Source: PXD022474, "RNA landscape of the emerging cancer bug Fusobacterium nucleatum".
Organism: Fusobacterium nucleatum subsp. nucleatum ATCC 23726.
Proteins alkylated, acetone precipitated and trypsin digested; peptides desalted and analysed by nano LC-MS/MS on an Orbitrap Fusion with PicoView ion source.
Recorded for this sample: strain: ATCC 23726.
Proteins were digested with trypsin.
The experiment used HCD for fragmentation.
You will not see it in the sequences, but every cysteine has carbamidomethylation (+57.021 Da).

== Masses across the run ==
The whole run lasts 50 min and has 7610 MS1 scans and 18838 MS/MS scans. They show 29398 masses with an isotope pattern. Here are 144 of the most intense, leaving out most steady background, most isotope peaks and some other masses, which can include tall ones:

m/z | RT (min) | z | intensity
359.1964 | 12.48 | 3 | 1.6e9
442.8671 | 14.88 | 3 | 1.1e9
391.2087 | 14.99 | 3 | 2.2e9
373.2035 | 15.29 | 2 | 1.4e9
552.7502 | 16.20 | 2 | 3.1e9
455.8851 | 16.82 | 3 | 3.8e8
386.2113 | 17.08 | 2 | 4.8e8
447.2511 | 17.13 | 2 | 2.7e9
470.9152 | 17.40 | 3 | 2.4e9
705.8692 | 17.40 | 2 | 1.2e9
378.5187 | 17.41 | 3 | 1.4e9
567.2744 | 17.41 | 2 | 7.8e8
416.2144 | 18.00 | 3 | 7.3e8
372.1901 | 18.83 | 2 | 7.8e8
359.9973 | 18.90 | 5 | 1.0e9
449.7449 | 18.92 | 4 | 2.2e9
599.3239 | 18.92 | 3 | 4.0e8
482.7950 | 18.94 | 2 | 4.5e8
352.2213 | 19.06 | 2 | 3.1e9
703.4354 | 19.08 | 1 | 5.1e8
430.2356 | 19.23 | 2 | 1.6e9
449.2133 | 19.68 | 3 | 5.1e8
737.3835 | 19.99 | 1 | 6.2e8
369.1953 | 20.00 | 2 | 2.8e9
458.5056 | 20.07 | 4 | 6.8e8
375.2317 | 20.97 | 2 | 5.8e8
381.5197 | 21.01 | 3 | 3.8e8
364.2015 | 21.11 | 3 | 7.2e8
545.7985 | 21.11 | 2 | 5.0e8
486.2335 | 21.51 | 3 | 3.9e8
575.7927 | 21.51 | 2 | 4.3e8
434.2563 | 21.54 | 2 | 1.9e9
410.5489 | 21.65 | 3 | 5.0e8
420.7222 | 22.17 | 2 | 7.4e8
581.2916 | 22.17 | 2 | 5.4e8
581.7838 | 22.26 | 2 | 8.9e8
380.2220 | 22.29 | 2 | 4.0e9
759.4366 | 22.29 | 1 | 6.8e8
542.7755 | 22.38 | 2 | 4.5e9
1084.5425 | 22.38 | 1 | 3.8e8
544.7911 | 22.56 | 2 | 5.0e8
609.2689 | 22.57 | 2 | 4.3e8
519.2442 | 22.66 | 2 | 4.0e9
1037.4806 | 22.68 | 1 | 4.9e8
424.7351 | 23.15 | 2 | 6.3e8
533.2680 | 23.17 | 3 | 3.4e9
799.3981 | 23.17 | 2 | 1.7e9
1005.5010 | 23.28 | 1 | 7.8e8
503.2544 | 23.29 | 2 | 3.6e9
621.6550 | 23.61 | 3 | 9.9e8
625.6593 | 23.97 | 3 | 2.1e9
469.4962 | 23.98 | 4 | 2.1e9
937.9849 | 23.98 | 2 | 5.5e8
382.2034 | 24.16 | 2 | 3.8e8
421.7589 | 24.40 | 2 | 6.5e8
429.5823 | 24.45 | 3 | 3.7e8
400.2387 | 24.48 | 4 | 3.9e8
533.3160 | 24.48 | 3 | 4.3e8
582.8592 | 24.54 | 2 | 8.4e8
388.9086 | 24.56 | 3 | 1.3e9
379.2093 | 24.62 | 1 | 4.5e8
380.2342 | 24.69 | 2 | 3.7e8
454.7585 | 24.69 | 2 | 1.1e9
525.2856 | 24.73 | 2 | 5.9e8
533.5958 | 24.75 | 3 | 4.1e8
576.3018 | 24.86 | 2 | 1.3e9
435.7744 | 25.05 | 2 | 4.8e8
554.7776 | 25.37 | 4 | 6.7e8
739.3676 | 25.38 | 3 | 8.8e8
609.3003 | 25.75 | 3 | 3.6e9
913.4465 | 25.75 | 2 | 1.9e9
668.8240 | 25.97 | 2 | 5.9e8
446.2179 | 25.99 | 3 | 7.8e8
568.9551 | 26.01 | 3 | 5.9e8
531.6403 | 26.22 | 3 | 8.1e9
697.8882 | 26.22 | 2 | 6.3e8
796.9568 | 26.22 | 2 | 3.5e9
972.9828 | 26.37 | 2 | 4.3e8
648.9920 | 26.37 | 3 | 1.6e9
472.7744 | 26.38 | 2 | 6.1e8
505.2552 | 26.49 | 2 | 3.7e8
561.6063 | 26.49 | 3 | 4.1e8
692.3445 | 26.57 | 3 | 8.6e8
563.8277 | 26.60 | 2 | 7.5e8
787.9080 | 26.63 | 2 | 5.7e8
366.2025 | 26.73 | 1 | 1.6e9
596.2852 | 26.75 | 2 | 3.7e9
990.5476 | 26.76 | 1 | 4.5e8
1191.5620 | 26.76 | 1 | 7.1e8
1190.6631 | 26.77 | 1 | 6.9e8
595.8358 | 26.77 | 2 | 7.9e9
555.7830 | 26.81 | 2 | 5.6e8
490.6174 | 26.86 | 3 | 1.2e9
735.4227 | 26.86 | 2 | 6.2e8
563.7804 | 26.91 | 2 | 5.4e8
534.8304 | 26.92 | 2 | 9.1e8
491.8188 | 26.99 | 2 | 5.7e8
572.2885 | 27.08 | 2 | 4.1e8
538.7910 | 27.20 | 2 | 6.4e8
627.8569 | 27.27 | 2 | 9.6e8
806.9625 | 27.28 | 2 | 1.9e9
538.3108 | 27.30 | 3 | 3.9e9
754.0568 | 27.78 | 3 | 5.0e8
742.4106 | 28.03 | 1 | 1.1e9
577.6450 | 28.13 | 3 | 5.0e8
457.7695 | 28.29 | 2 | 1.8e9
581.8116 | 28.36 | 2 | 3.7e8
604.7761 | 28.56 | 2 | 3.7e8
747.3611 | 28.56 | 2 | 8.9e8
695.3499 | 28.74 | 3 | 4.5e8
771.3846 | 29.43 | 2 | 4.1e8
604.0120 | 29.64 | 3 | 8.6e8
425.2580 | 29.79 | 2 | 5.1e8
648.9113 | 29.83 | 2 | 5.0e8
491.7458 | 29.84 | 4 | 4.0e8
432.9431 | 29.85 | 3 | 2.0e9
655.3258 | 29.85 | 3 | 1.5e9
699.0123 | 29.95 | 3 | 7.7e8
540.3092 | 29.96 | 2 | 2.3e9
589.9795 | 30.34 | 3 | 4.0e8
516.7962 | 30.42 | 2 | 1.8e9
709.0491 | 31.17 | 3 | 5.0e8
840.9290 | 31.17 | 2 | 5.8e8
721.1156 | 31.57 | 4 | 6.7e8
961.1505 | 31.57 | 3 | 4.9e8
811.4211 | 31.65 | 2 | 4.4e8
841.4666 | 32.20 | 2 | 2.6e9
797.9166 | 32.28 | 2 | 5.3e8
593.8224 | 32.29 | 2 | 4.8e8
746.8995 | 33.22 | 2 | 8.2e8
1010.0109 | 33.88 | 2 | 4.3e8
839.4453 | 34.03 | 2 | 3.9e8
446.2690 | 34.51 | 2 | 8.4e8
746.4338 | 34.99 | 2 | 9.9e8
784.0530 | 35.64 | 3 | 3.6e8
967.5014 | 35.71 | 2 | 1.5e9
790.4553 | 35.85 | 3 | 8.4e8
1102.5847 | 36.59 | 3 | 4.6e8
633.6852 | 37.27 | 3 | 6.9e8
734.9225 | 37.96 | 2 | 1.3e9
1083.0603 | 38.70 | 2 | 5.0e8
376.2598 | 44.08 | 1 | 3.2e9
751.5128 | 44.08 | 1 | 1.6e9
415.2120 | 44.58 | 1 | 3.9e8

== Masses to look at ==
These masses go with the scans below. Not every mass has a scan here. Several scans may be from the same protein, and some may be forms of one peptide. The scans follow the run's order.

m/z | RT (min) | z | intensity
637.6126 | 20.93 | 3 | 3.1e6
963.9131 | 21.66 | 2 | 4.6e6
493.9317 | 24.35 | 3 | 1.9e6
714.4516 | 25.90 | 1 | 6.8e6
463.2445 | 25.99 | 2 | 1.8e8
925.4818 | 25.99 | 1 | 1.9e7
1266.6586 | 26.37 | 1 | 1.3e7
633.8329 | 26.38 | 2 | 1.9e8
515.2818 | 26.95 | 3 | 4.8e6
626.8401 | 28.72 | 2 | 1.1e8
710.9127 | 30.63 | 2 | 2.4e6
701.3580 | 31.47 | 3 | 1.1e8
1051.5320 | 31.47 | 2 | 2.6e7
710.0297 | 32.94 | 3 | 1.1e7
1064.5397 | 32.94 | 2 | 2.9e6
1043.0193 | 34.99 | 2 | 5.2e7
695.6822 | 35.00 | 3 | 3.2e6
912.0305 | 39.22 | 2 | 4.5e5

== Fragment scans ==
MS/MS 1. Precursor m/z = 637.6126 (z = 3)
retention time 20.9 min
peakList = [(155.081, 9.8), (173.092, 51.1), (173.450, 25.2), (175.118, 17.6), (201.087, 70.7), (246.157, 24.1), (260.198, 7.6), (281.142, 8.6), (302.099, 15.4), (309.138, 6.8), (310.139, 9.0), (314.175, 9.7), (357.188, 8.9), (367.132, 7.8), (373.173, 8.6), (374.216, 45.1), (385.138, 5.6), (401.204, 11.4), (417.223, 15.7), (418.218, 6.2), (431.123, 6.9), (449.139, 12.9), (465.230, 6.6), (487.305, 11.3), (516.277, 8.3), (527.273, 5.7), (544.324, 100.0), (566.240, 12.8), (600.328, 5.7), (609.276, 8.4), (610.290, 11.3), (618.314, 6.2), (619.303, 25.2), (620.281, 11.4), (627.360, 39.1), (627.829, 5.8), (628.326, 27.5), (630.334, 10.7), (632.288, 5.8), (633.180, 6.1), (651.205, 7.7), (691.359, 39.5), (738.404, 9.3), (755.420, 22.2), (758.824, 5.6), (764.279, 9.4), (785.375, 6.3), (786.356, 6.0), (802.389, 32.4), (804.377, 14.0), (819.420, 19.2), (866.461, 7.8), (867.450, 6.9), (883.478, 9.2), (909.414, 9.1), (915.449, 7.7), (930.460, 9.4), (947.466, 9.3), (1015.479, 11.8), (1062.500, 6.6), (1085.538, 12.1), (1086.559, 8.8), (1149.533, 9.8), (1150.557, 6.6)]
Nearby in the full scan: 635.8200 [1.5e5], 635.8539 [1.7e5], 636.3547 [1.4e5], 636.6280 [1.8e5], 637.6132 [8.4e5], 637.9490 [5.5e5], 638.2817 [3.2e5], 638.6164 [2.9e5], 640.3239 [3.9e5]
Ranking: {"AEIDGEM(ox)SDQQM(ox)GLQAR": "99%"}
Peak identities:
173.09 a2
175.12 y1
201.09 b2
246.16 y2
302.10 internal-DGE
314.18 b3
357.19 y3-17
374.22 y3
449.14 internal-DGEM(ox)
487.31 y4
544.32 y5
627.36 y6-64
691.36 y6
755.42 y7-64
802.39 y7-17
819.42 y7
883.48 y8-64
930.46 y8-17
947.47 y8
1062.50 y9
1085.54 y10-64
1149.53 y10

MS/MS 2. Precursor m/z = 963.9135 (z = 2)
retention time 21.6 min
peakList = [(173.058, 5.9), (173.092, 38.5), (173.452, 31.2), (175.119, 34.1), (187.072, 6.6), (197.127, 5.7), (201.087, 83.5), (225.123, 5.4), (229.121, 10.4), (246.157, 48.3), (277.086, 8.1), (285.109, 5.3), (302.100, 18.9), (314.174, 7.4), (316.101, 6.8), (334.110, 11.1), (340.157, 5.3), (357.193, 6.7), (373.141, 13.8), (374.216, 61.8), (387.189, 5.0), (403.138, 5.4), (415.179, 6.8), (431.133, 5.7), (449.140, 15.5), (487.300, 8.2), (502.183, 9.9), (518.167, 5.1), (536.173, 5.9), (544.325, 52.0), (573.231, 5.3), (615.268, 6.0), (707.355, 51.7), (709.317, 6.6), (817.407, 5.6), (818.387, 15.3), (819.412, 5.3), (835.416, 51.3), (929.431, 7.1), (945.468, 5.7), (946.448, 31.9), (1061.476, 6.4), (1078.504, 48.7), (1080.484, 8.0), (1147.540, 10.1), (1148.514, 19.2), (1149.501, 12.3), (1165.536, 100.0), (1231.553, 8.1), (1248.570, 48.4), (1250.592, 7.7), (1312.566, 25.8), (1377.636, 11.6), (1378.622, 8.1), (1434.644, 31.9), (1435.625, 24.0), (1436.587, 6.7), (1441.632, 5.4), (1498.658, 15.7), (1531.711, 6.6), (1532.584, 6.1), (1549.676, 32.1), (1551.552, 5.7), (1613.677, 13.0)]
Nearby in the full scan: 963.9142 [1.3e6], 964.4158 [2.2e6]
Compared with scan 1, this peptide measures about 16.00 Da heavier. Recurring here: that scan's b2, b3, y1, y2, y3, y4 and y5. Moved by the same mass: scan 1's y6 to 707.36, y7 to 835.42, y9 to 1078.50, y10 to 1165.54.
Ranking: {"AEIDGEM(ox)SDQQM(diox)GLQAR": "90%"}
Peak identities:
173.06 internal-DG
173.09 a2
175.12 y1
187.07 internal-GE
201.09 b2
229.12 internal-ID
246.16 y2
277.09 internal-EM(ox)
302.10 internal-DGE
314.17 b3
316.10 internal-GEM(ox)-18
334.11 internal-GEM(ox)
357.19 y3-17
374.22 y3
449.14 internal-DGEM(ox)
487.30 y4
544.33 y5
615.27 b6
707.36 y6
818.39 y7-17
835.42 y7
946.45 y8-17
1061.48 y9-17
1078.50 y9
1147.54 y10-18
1148.51 y10-17
1165.54 y10
1248.57 y11-64
1312.57 y11
1434.64 y13-64
1441.63 y12
1498.66 y13
1549.68 y14-64
1613.68 y14

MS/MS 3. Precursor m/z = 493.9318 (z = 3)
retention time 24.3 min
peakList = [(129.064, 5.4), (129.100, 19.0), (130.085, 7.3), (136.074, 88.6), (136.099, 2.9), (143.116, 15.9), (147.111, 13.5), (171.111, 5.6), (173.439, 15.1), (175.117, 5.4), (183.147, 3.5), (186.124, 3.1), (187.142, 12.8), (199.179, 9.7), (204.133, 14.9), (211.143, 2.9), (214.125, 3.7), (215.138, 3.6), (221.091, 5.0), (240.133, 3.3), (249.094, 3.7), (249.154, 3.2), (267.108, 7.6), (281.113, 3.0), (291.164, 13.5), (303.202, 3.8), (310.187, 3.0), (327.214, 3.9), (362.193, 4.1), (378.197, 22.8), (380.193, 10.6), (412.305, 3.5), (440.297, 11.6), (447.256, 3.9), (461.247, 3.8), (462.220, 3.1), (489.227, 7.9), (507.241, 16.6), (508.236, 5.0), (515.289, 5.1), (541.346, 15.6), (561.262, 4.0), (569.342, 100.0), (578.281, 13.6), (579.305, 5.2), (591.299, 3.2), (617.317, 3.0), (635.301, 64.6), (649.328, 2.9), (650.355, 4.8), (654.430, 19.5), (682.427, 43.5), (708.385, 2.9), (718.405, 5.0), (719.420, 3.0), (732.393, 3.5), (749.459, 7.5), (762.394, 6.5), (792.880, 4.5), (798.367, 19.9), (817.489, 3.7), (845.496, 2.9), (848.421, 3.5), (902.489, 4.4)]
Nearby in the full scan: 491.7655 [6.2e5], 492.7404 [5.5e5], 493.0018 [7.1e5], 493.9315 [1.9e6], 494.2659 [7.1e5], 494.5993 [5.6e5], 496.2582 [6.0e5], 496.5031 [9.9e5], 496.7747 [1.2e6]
Ranking: {"GRIIEIYGAESSGK": "99%"}
Peak identities:
129.06 internal-GA
130.09 y1-17
136.07 imm. Y
147.11 y1
186.12 y2-18
204.13 y2
221.09 internal-YG
291.16 y3
310.19 b3-17
327.21 b3
378.20 y4
412.31 a4
440.30 b4
489.23 y5-18
507.24 y5
541.35 a5
561.26 y6-17
569.34 b5
578.28 y6
635.30 y7
654.43 a6
682.43 b6
798.37 y8
817.49 a7
845.50 b7

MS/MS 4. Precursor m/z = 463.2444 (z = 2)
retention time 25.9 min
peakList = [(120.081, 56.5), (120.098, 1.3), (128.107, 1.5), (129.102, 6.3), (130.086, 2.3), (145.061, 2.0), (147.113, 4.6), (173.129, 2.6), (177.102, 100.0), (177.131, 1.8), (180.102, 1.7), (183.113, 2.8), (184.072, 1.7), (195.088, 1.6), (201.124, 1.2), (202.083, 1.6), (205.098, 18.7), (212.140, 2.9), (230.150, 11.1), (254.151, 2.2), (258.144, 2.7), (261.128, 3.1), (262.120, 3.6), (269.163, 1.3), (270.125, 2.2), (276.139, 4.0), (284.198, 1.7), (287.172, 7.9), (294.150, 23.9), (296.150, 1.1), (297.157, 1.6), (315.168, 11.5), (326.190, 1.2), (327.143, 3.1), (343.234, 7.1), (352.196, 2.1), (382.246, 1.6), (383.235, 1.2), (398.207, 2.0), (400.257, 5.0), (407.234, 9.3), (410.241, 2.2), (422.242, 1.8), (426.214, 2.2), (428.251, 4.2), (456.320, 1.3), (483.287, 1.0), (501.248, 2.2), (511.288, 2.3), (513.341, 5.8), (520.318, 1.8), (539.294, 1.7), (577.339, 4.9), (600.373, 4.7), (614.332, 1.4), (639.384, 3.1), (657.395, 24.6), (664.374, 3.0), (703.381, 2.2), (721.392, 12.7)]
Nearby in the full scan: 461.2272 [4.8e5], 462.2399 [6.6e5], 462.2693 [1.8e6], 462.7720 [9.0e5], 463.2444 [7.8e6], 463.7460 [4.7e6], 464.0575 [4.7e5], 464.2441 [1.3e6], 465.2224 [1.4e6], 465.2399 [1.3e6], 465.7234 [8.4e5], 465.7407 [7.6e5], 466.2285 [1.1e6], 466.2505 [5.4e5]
Ranking: {"GFGSGLIM(ox)K": "99%"}
Peak identities:
120.08 imm. F
129.10 y1-18
130.09 y1-17
145.06 internal-GS
147.11 y1
177.10 a2
184.07 internal-GSG-18
202.08 internal-GSG
205.10 b2
230.15 y2-64
258.14 internal-SGL
261.13 internal-IM(ox)
262.12 b3
276.14 y2-18
284.20 internal-GLI
294.15 y2
315.17 internal-GSGL
343.23 y3-64
352.20 y7-18^2
407.23 y3
456.32 y4-64
501.25 b6-18
513.34 y5-64
520.32 y4
577.34 y5
600.37 y6-64
614.33 b7-18
657.40 y7-64
664.37 y6
703.38 y7-18
721.39 y7

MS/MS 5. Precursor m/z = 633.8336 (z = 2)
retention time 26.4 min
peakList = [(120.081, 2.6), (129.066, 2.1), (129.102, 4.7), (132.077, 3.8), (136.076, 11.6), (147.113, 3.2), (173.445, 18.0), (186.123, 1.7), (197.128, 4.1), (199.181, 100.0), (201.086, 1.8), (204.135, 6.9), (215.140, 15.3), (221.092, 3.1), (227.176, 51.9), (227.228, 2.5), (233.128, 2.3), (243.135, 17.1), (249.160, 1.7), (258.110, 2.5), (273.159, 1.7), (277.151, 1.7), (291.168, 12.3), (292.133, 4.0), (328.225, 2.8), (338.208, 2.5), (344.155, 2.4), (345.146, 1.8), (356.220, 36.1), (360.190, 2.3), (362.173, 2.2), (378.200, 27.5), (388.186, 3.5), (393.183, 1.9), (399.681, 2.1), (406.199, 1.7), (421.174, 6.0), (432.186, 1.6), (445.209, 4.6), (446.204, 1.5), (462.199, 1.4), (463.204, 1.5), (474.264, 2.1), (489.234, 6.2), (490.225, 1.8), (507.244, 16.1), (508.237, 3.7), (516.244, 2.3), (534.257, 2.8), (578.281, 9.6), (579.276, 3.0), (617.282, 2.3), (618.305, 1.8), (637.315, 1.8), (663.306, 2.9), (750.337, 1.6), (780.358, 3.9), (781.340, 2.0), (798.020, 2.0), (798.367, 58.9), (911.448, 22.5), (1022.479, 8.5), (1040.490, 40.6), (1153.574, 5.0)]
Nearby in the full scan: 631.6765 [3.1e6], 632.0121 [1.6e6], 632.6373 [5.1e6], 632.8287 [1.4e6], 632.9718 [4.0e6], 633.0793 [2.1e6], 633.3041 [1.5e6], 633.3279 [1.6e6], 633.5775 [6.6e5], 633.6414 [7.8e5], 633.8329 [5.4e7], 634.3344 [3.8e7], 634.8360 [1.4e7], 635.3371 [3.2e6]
Compared with scan 3, this peptide measures about 213.12 Da lighter. Shared peaks include scan 3's y1, y2, y3, y4, y5, y6 and y8. Moved by the same mass: scan 3's b4 to 227.18 (b2 here), b5 to 356.22 (b3 here).
Ranking: {"IIEIYGAESSGK": "99%"}
Peak identities:
129.07 internal-GA
129.10 y1-18
136.08 imm. Y
147.11 y1
186.12 y2-18
199.18 a2
201.09 internal-AE
204.14 y2
215.14 internal-IE-28
221.09 internal-YG
227.18 b2
243.14 internal-IE
258.11 internal-GAE
273.16 y3-18
291.17 y3
292.13 internal-YGA
328.23 a3
338.21 b3-18
356.22 b3
360.19 y4-18
378.20 y4
388.19 internal-EIY-18
399.68 y8^2
406.20 internal-EIY
421.17 internal-YGAE
489.23 y5-18
507.24 y5
578.28 y6
617.28 y7-18
780.36 y8-18
781.34 y8-17
798.37 y8
911.45 y9
1022.48 y10-18
1040.49 y10
1153.57 y11

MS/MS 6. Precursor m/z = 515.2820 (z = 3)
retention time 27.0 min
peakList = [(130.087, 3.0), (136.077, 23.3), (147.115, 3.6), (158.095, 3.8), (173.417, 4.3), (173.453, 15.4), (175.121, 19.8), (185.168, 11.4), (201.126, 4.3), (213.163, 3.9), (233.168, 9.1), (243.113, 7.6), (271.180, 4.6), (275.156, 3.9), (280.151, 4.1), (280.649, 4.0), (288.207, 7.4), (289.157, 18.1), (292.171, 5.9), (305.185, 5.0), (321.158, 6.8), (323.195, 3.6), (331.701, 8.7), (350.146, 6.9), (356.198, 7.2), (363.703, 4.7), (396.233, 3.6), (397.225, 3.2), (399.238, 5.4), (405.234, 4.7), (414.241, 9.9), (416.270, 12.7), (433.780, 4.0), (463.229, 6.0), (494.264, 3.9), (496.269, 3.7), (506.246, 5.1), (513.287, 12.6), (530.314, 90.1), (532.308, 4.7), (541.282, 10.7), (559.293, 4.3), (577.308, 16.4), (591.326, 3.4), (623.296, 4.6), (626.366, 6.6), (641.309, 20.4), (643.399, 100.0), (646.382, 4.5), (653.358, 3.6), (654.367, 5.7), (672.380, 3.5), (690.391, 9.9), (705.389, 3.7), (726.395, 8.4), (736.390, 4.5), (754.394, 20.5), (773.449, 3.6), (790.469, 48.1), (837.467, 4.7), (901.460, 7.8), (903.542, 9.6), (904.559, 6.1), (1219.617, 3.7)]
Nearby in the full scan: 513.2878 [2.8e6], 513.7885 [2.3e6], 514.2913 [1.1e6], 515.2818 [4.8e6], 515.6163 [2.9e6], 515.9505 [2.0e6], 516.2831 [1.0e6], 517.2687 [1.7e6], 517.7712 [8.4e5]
Ranking: {"YKTTM(ox)IFINQIR": "99%"}
Peak identities:
136.08 imm. Y
158.10 y1-17
175.12 y1
243.11 internal-NQ
271.18 y2-17
288.21 y2
292.17 b2
321.16 b5^2
350.15 internal-TTM(ox)
356.20 internal-INQ
399.24 y3-17
416.27 y3
463.23 internal-TTM(ox)I
494.26 b4
513.29 y4-17
530.31 y4
577.31 b5-64
623.30 b5-18
626.37 y5-17
641.31 b5
643.40 y5
690.39 b6-64
726.40 a6
736.39 b6-18
754.39 b6
773.45 y6-17
790.47 y6
837.47 b7-64
901.46 b7
903.54 y7

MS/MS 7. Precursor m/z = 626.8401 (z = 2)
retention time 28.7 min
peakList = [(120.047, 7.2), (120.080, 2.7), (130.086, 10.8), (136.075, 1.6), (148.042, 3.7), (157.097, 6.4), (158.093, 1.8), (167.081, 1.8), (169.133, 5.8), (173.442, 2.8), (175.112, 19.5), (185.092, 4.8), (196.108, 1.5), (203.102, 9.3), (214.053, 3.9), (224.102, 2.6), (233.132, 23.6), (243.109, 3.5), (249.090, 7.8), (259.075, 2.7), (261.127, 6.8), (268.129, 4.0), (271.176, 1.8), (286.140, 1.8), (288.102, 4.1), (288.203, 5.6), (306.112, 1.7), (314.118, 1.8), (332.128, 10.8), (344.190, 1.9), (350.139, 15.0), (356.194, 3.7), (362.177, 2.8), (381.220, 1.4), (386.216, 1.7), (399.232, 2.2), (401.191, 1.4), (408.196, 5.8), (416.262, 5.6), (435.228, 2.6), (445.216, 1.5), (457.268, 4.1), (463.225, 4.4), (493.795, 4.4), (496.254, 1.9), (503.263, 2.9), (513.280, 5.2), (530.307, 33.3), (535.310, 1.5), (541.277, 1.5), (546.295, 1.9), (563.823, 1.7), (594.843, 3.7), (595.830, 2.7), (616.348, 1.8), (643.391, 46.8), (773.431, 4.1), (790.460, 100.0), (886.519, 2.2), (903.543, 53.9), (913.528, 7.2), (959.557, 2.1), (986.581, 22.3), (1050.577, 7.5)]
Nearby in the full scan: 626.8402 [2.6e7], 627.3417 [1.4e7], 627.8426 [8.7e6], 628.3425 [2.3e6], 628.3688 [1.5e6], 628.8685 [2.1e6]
Against scan 6, this peptide measures about 291.16 Da lighter. The peaks in common include scan 6's y2, y3, y4, y5, y6 and y7. Moved by the same mass: that scan's b4 to 203.10 (b2 here), b6 to 463.23 (b4 here).
Ranking: {"TTM(ox)IFINQIR": "99%"}
Peak identities:
120.08 imm. F
158.09 y1-17
185.09 b2-18
203.10 b2
233.13 internal-M(ox)I-28
243.11 internal-NQ
249.09 internal-TM(ox)
261.13 internal-M(ox)I
271.18 y2-17
286.14 b3-64
288.20 y2
332.13 b3-18
350.14 b3
356.19 internal-INQ
362.18 internal-TM(ox)I
399.23 y3-17
408.20 internal-M(ox)IF
416.26 y3
435.23 a4
445.22 b4-18
463.23 b4
503.26 internal-FINQ
513.28 y4-17
530.31 y4
546.30 b5-64
594.84 precursor-64^2
643.39 y5
773.43 y6-17
790.46 y6
886.52 y7-17
903.54 y7
986.58 y8-64
1050.58 y8

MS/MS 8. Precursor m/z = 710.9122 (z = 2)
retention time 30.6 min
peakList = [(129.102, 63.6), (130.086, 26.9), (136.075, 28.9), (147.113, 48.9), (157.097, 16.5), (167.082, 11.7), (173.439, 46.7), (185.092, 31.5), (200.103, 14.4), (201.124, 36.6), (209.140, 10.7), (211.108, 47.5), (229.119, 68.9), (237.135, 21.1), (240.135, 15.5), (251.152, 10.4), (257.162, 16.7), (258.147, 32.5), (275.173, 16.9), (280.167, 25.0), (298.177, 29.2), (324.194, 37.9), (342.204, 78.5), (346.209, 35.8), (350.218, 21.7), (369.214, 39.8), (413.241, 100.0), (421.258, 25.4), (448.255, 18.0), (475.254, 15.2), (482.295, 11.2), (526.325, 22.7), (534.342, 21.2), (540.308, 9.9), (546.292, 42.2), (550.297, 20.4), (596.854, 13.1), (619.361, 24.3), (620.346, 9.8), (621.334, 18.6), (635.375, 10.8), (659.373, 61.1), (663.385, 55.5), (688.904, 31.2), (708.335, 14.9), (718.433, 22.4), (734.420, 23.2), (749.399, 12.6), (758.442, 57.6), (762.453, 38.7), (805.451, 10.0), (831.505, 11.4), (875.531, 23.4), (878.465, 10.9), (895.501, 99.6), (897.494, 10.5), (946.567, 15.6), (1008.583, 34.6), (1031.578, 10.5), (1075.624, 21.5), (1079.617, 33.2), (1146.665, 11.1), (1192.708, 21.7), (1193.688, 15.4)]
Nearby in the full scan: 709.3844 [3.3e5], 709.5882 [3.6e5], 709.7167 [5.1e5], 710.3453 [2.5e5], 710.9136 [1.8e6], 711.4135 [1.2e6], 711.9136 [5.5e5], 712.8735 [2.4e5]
Ranking: {"(+26)-TTLALHVIAEAQK": "90%"}
Peak identities:
129.10 y1-18
130.09 y1-17
147.11 y1
200.10 internal-AQ
201.12 a2
209.14 internal-HV-28
211.11 b2-18
229.12 b2
237.14 internal-HV
251.15 internal-LH
257.16 y2-18
258.15 y2-17
275.17 y2
324.19 b3-18
342.20 b3
346.21 y3
350.22 internal-LHV
413.24 b4
421.26 internal-ALHV
448.26 y8^2
475.25 y4
526.33 b5
540.31 y10^2
546.29 y5
596.85 y11^2
659.37 y6
663.39 b6
758.44 y7
762.45 b7
875.53 b8
878.47 y8-17
895.50 y8
946.57 b9
1008.58 y9
1075.62 b10
1079.62 y10
1146.67 b11
1192.71 y11

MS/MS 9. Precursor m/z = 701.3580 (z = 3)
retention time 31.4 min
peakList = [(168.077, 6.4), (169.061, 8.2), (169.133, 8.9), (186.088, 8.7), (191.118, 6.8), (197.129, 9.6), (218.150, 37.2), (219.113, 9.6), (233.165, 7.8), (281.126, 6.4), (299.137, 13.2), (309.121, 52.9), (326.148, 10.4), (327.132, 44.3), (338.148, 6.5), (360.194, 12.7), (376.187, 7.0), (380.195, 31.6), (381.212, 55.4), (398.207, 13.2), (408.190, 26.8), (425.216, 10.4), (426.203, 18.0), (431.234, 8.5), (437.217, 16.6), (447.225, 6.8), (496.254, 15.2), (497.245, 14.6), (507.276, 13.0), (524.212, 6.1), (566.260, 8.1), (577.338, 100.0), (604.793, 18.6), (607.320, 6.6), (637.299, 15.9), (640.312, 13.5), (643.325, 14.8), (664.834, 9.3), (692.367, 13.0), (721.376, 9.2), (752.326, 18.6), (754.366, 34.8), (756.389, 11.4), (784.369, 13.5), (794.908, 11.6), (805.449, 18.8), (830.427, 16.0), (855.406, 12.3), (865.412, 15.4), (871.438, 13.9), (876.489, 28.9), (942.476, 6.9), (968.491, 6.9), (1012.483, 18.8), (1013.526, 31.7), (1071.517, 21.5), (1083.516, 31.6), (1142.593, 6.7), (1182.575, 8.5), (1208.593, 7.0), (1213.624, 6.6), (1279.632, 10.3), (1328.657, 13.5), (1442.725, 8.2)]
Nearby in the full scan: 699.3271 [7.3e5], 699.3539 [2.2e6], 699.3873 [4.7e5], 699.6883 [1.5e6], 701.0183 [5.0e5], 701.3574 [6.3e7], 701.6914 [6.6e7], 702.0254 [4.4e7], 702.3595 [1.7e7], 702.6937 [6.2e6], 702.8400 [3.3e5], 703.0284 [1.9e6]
Ranking: {"QGGTVAFIDAEHALDPVYAK": "99%"}
Peak identities:
168.08 b2-18
169.06 b2-17
169.13 internal-PV-28
186.09 b2
191.12 internal-AF-28
197.13 internal-PV
218.15 y2
219.11 internal-AF
326.15 b4-18
327.13 b4-17
338.15 internal-AEH
360.19 internal-PVY
376.19 internal-FID
381.21 y3
425.22 b5-18
426.20 b5-17
431.23 internal-PVYA
437.22 internal-HALD
447.23 internal-AFID
496.25 b6-18
497.25 b6-17
507.28 y9^2
577.34 y5
604.79 b12-18^2
607.32 y11^2
640.31 b13-18^2
643.33 b7-18
664.83 y12^2
692.37 y6
721.38 y13^2
754.37 b15-18^2
794.91 y14^2
805.45 y7
830.43 y15^2
871.44 b9-18
876.49 y8
942.48 b10-18
1071.52 b11-18
1142.59 y10
1208.59 b12-18
1213.62 y11
1279.63 b13-18
1328.66 y12

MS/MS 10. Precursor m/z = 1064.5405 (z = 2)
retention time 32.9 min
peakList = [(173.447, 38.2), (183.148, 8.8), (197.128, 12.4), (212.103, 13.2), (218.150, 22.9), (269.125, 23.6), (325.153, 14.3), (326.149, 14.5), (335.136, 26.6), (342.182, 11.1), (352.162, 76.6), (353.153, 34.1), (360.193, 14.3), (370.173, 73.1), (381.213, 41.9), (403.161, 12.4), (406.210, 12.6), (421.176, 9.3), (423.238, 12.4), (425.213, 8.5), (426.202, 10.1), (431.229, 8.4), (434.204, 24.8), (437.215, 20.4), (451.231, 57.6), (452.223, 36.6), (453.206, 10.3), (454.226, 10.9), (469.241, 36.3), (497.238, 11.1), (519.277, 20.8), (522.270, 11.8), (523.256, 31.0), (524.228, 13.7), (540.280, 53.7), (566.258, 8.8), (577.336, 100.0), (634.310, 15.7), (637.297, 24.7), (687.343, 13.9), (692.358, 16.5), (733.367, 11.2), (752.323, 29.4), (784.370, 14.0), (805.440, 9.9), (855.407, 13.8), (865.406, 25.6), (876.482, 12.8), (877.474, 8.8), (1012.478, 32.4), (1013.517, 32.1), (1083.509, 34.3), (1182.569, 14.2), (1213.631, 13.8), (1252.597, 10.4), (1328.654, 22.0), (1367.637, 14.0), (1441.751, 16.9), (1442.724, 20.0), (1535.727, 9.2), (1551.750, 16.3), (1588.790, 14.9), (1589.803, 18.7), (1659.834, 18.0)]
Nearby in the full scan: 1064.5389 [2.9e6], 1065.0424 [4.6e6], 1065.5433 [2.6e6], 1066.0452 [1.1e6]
Compared with scan 9, the neutral mass is about 26.01 Da heavier. The peaks in common include scan 9's y2, y3, y5, y6, y7, y8, y11 and y12. Moved by the same mass: that scan's b2 to 212.10.
Ranking: {"(+26)-QGGTVAFIDAEHALDPVYAK": "90%"}
Peak identities:
197.13 internal-PV
212.10 b2
218.15 y2
269.13 b3
352.16 b4-18
360.19 internal-PVY
370.17 b4
381.21 y3
431.23 internal-PVYA
437.22 internal-HALD
451.23 b5-18
469.24 b5
522.27 b6-18
523.26 b6-17
540.28 b6
577.34 y5
687.34 b7
692.36 y6
805.44 y7
876.48 y8
1213.63 y11
1252.60 b12
1328.65 y12
1441.75 y13
1551.75 b15
1588.79 y14
1589.80 y14 13C
1659.83 y15

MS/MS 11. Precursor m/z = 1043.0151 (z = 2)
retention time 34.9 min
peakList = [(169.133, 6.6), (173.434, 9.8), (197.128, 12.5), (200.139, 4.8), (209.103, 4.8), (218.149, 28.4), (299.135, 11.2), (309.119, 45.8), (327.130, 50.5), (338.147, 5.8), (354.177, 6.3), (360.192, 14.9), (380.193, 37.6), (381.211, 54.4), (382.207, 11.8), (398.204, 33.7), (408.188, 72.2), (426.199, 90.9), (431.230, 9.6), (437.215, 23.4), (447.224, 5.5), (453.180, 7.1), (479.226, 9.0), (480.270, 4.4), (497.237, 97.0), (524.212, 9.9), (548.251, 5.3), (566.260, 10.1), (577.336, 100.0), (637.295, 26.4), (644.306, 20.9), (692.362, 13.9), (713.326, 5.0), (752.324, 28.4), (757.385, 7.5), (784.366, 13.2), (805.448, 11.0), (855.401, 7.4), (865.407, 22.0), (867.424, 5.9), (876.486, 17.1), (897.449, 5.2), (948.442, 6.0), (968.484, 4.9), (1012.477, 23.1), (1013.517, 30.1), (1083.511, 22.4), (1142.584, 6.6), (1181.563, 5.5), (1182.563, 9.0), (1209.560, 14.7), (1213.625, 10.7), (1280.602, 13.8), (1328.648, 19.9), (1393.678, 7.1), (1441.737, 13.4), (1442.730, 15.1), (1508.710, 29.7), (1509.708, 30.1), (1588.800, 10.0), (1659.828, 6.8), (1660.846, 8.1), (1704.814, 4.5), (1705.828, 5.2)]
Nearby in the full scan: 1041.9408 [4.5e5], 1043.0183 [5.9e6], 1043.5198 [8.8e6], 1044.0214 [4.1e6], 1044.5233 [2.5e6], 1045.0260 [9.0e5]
Relative to scan 9, this peptide measures about 17.04 Da lighter. The peaks in common include that scan's y3, y5, y6, y7, y8, y10, y11 and y12.
Ranking: {"(pyro)-QGGTVAFIDAEHALDPVYAK": "99%"}
Peak identities:
169.13 internal-PV-28
197.13 internal-PV
200.14 y2-18
209.10 internal-HA
218.15 y2
299.14 a4
309.12 b4-18
327.13 b4
338.15 internal-AEH
360.19 internal-PVY
381.21 y3
398.20 a5
408.19 b5-18
426.20 b5
431.23 internal-PVYA
437.22 internal-HALD
447.22 internal-AFID
479.23 b6-18
497.24 b6
577.34 y5
644.31 b7
692.36 y6
757.39 b8
805.45 y7
855.40 b9-17
876.49 y8
1142.58 y10
1181.56 a12
1209.56 b12
1213.63 y11
1280.60 b13
1328.65 y12
1393.68 b14
1441.74 y13
1442.73 y13 13C
1508.71 b15
1509.71 b15 13C
1588.80 y14
1659.83 y15
1704.81 b17
1705.83 b17 13C

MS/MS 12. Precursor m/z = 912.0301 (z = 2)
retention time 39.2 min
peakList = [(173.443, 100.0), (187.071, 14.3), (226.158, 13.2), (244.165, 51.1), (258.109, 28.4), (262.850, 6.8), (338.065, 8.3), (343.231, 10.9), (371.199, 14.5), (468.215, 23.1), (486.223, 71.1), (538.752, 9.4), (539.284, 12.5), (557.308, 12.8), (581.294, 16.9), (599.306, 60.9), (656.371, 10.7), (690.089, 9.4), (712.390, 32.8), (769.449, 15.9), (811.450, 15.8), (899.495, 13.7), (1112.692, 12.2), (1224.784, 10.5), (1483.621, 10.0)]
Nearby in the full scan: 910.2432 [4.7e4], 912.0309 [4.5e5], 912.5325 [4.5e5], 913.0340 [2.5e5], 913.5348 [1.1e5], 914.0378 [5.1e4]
Ranking: {"(ac)-SGAIDLIVIDSVAALVPK": "85%"}
Peak identities:
187.07 b2
244.17 y2
258.11 b3
343.23 y3
371.20 b4
468.22 b5-18
486.22 b5
581.29 b6-18
599.31 b6
712.39 b7
811.45 b8

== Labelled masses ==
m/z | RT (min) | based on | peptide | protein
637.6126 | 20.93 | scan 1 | AEIDGEM(ox)SDQQM(ox)GLQAR | recA
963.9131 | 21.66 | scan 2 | AEIDGEM(ox)SDQQM(diox)GLQAR | recA
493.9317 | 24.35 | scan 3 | GRIIEIYGAESSGK | recA
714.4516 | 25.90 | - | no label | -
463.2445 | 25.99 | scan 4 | GFGSGLIM(ox)K | recA
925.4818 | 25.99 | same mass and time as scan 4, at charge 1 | GFGSGLIM(ox)K | recA
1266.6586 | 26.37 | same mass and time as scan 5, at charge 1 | IIEIYGAESSGK | recA
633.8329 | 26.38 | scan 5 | IIEIYGAESSGK | recA
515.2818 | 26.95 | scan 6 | YKTTM(ox)IFINQIR | recA
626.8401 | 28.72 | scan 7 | TTM(ox)IFINQIR | recA
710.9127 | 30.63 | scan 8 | (+26)-TTLALHVIAEAQK | recA
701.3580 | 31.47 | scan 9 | QGGTVAFIDAEHALDPVYAK | recA
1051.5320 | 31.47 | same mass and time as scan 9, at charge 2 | QGGTVAFIDAEHALDPVYAK | recA
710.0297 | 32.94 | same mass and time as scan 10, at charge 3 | (+26)-QGGTVAFIDAEHALDPVYAK | recA
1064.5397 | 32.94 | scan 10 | (+26)-QGGTVAFIDAEHALDPVYAK | recA
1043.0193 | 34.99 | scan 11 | (pyro)-QGGTVAFIDAEHALDPVYAK | recA
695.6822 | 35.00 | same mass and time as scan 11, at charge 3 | (pyro)-QGGTVAFIDAEHALDPVYAK | recA
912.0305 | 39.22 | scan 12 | (ac)-SGAIDLIVIDSVAALVPK | recA

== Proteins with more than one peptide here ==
- Scans 1, 2, 3, 4, 5, 6, 7, 8, 9, 10, 11 and 12: 9 peptides of Protein RecA (recA, Q8RFY0). These scans cover residues 34-42, 73-119, 149-183 and 199-210 of its 378 residues.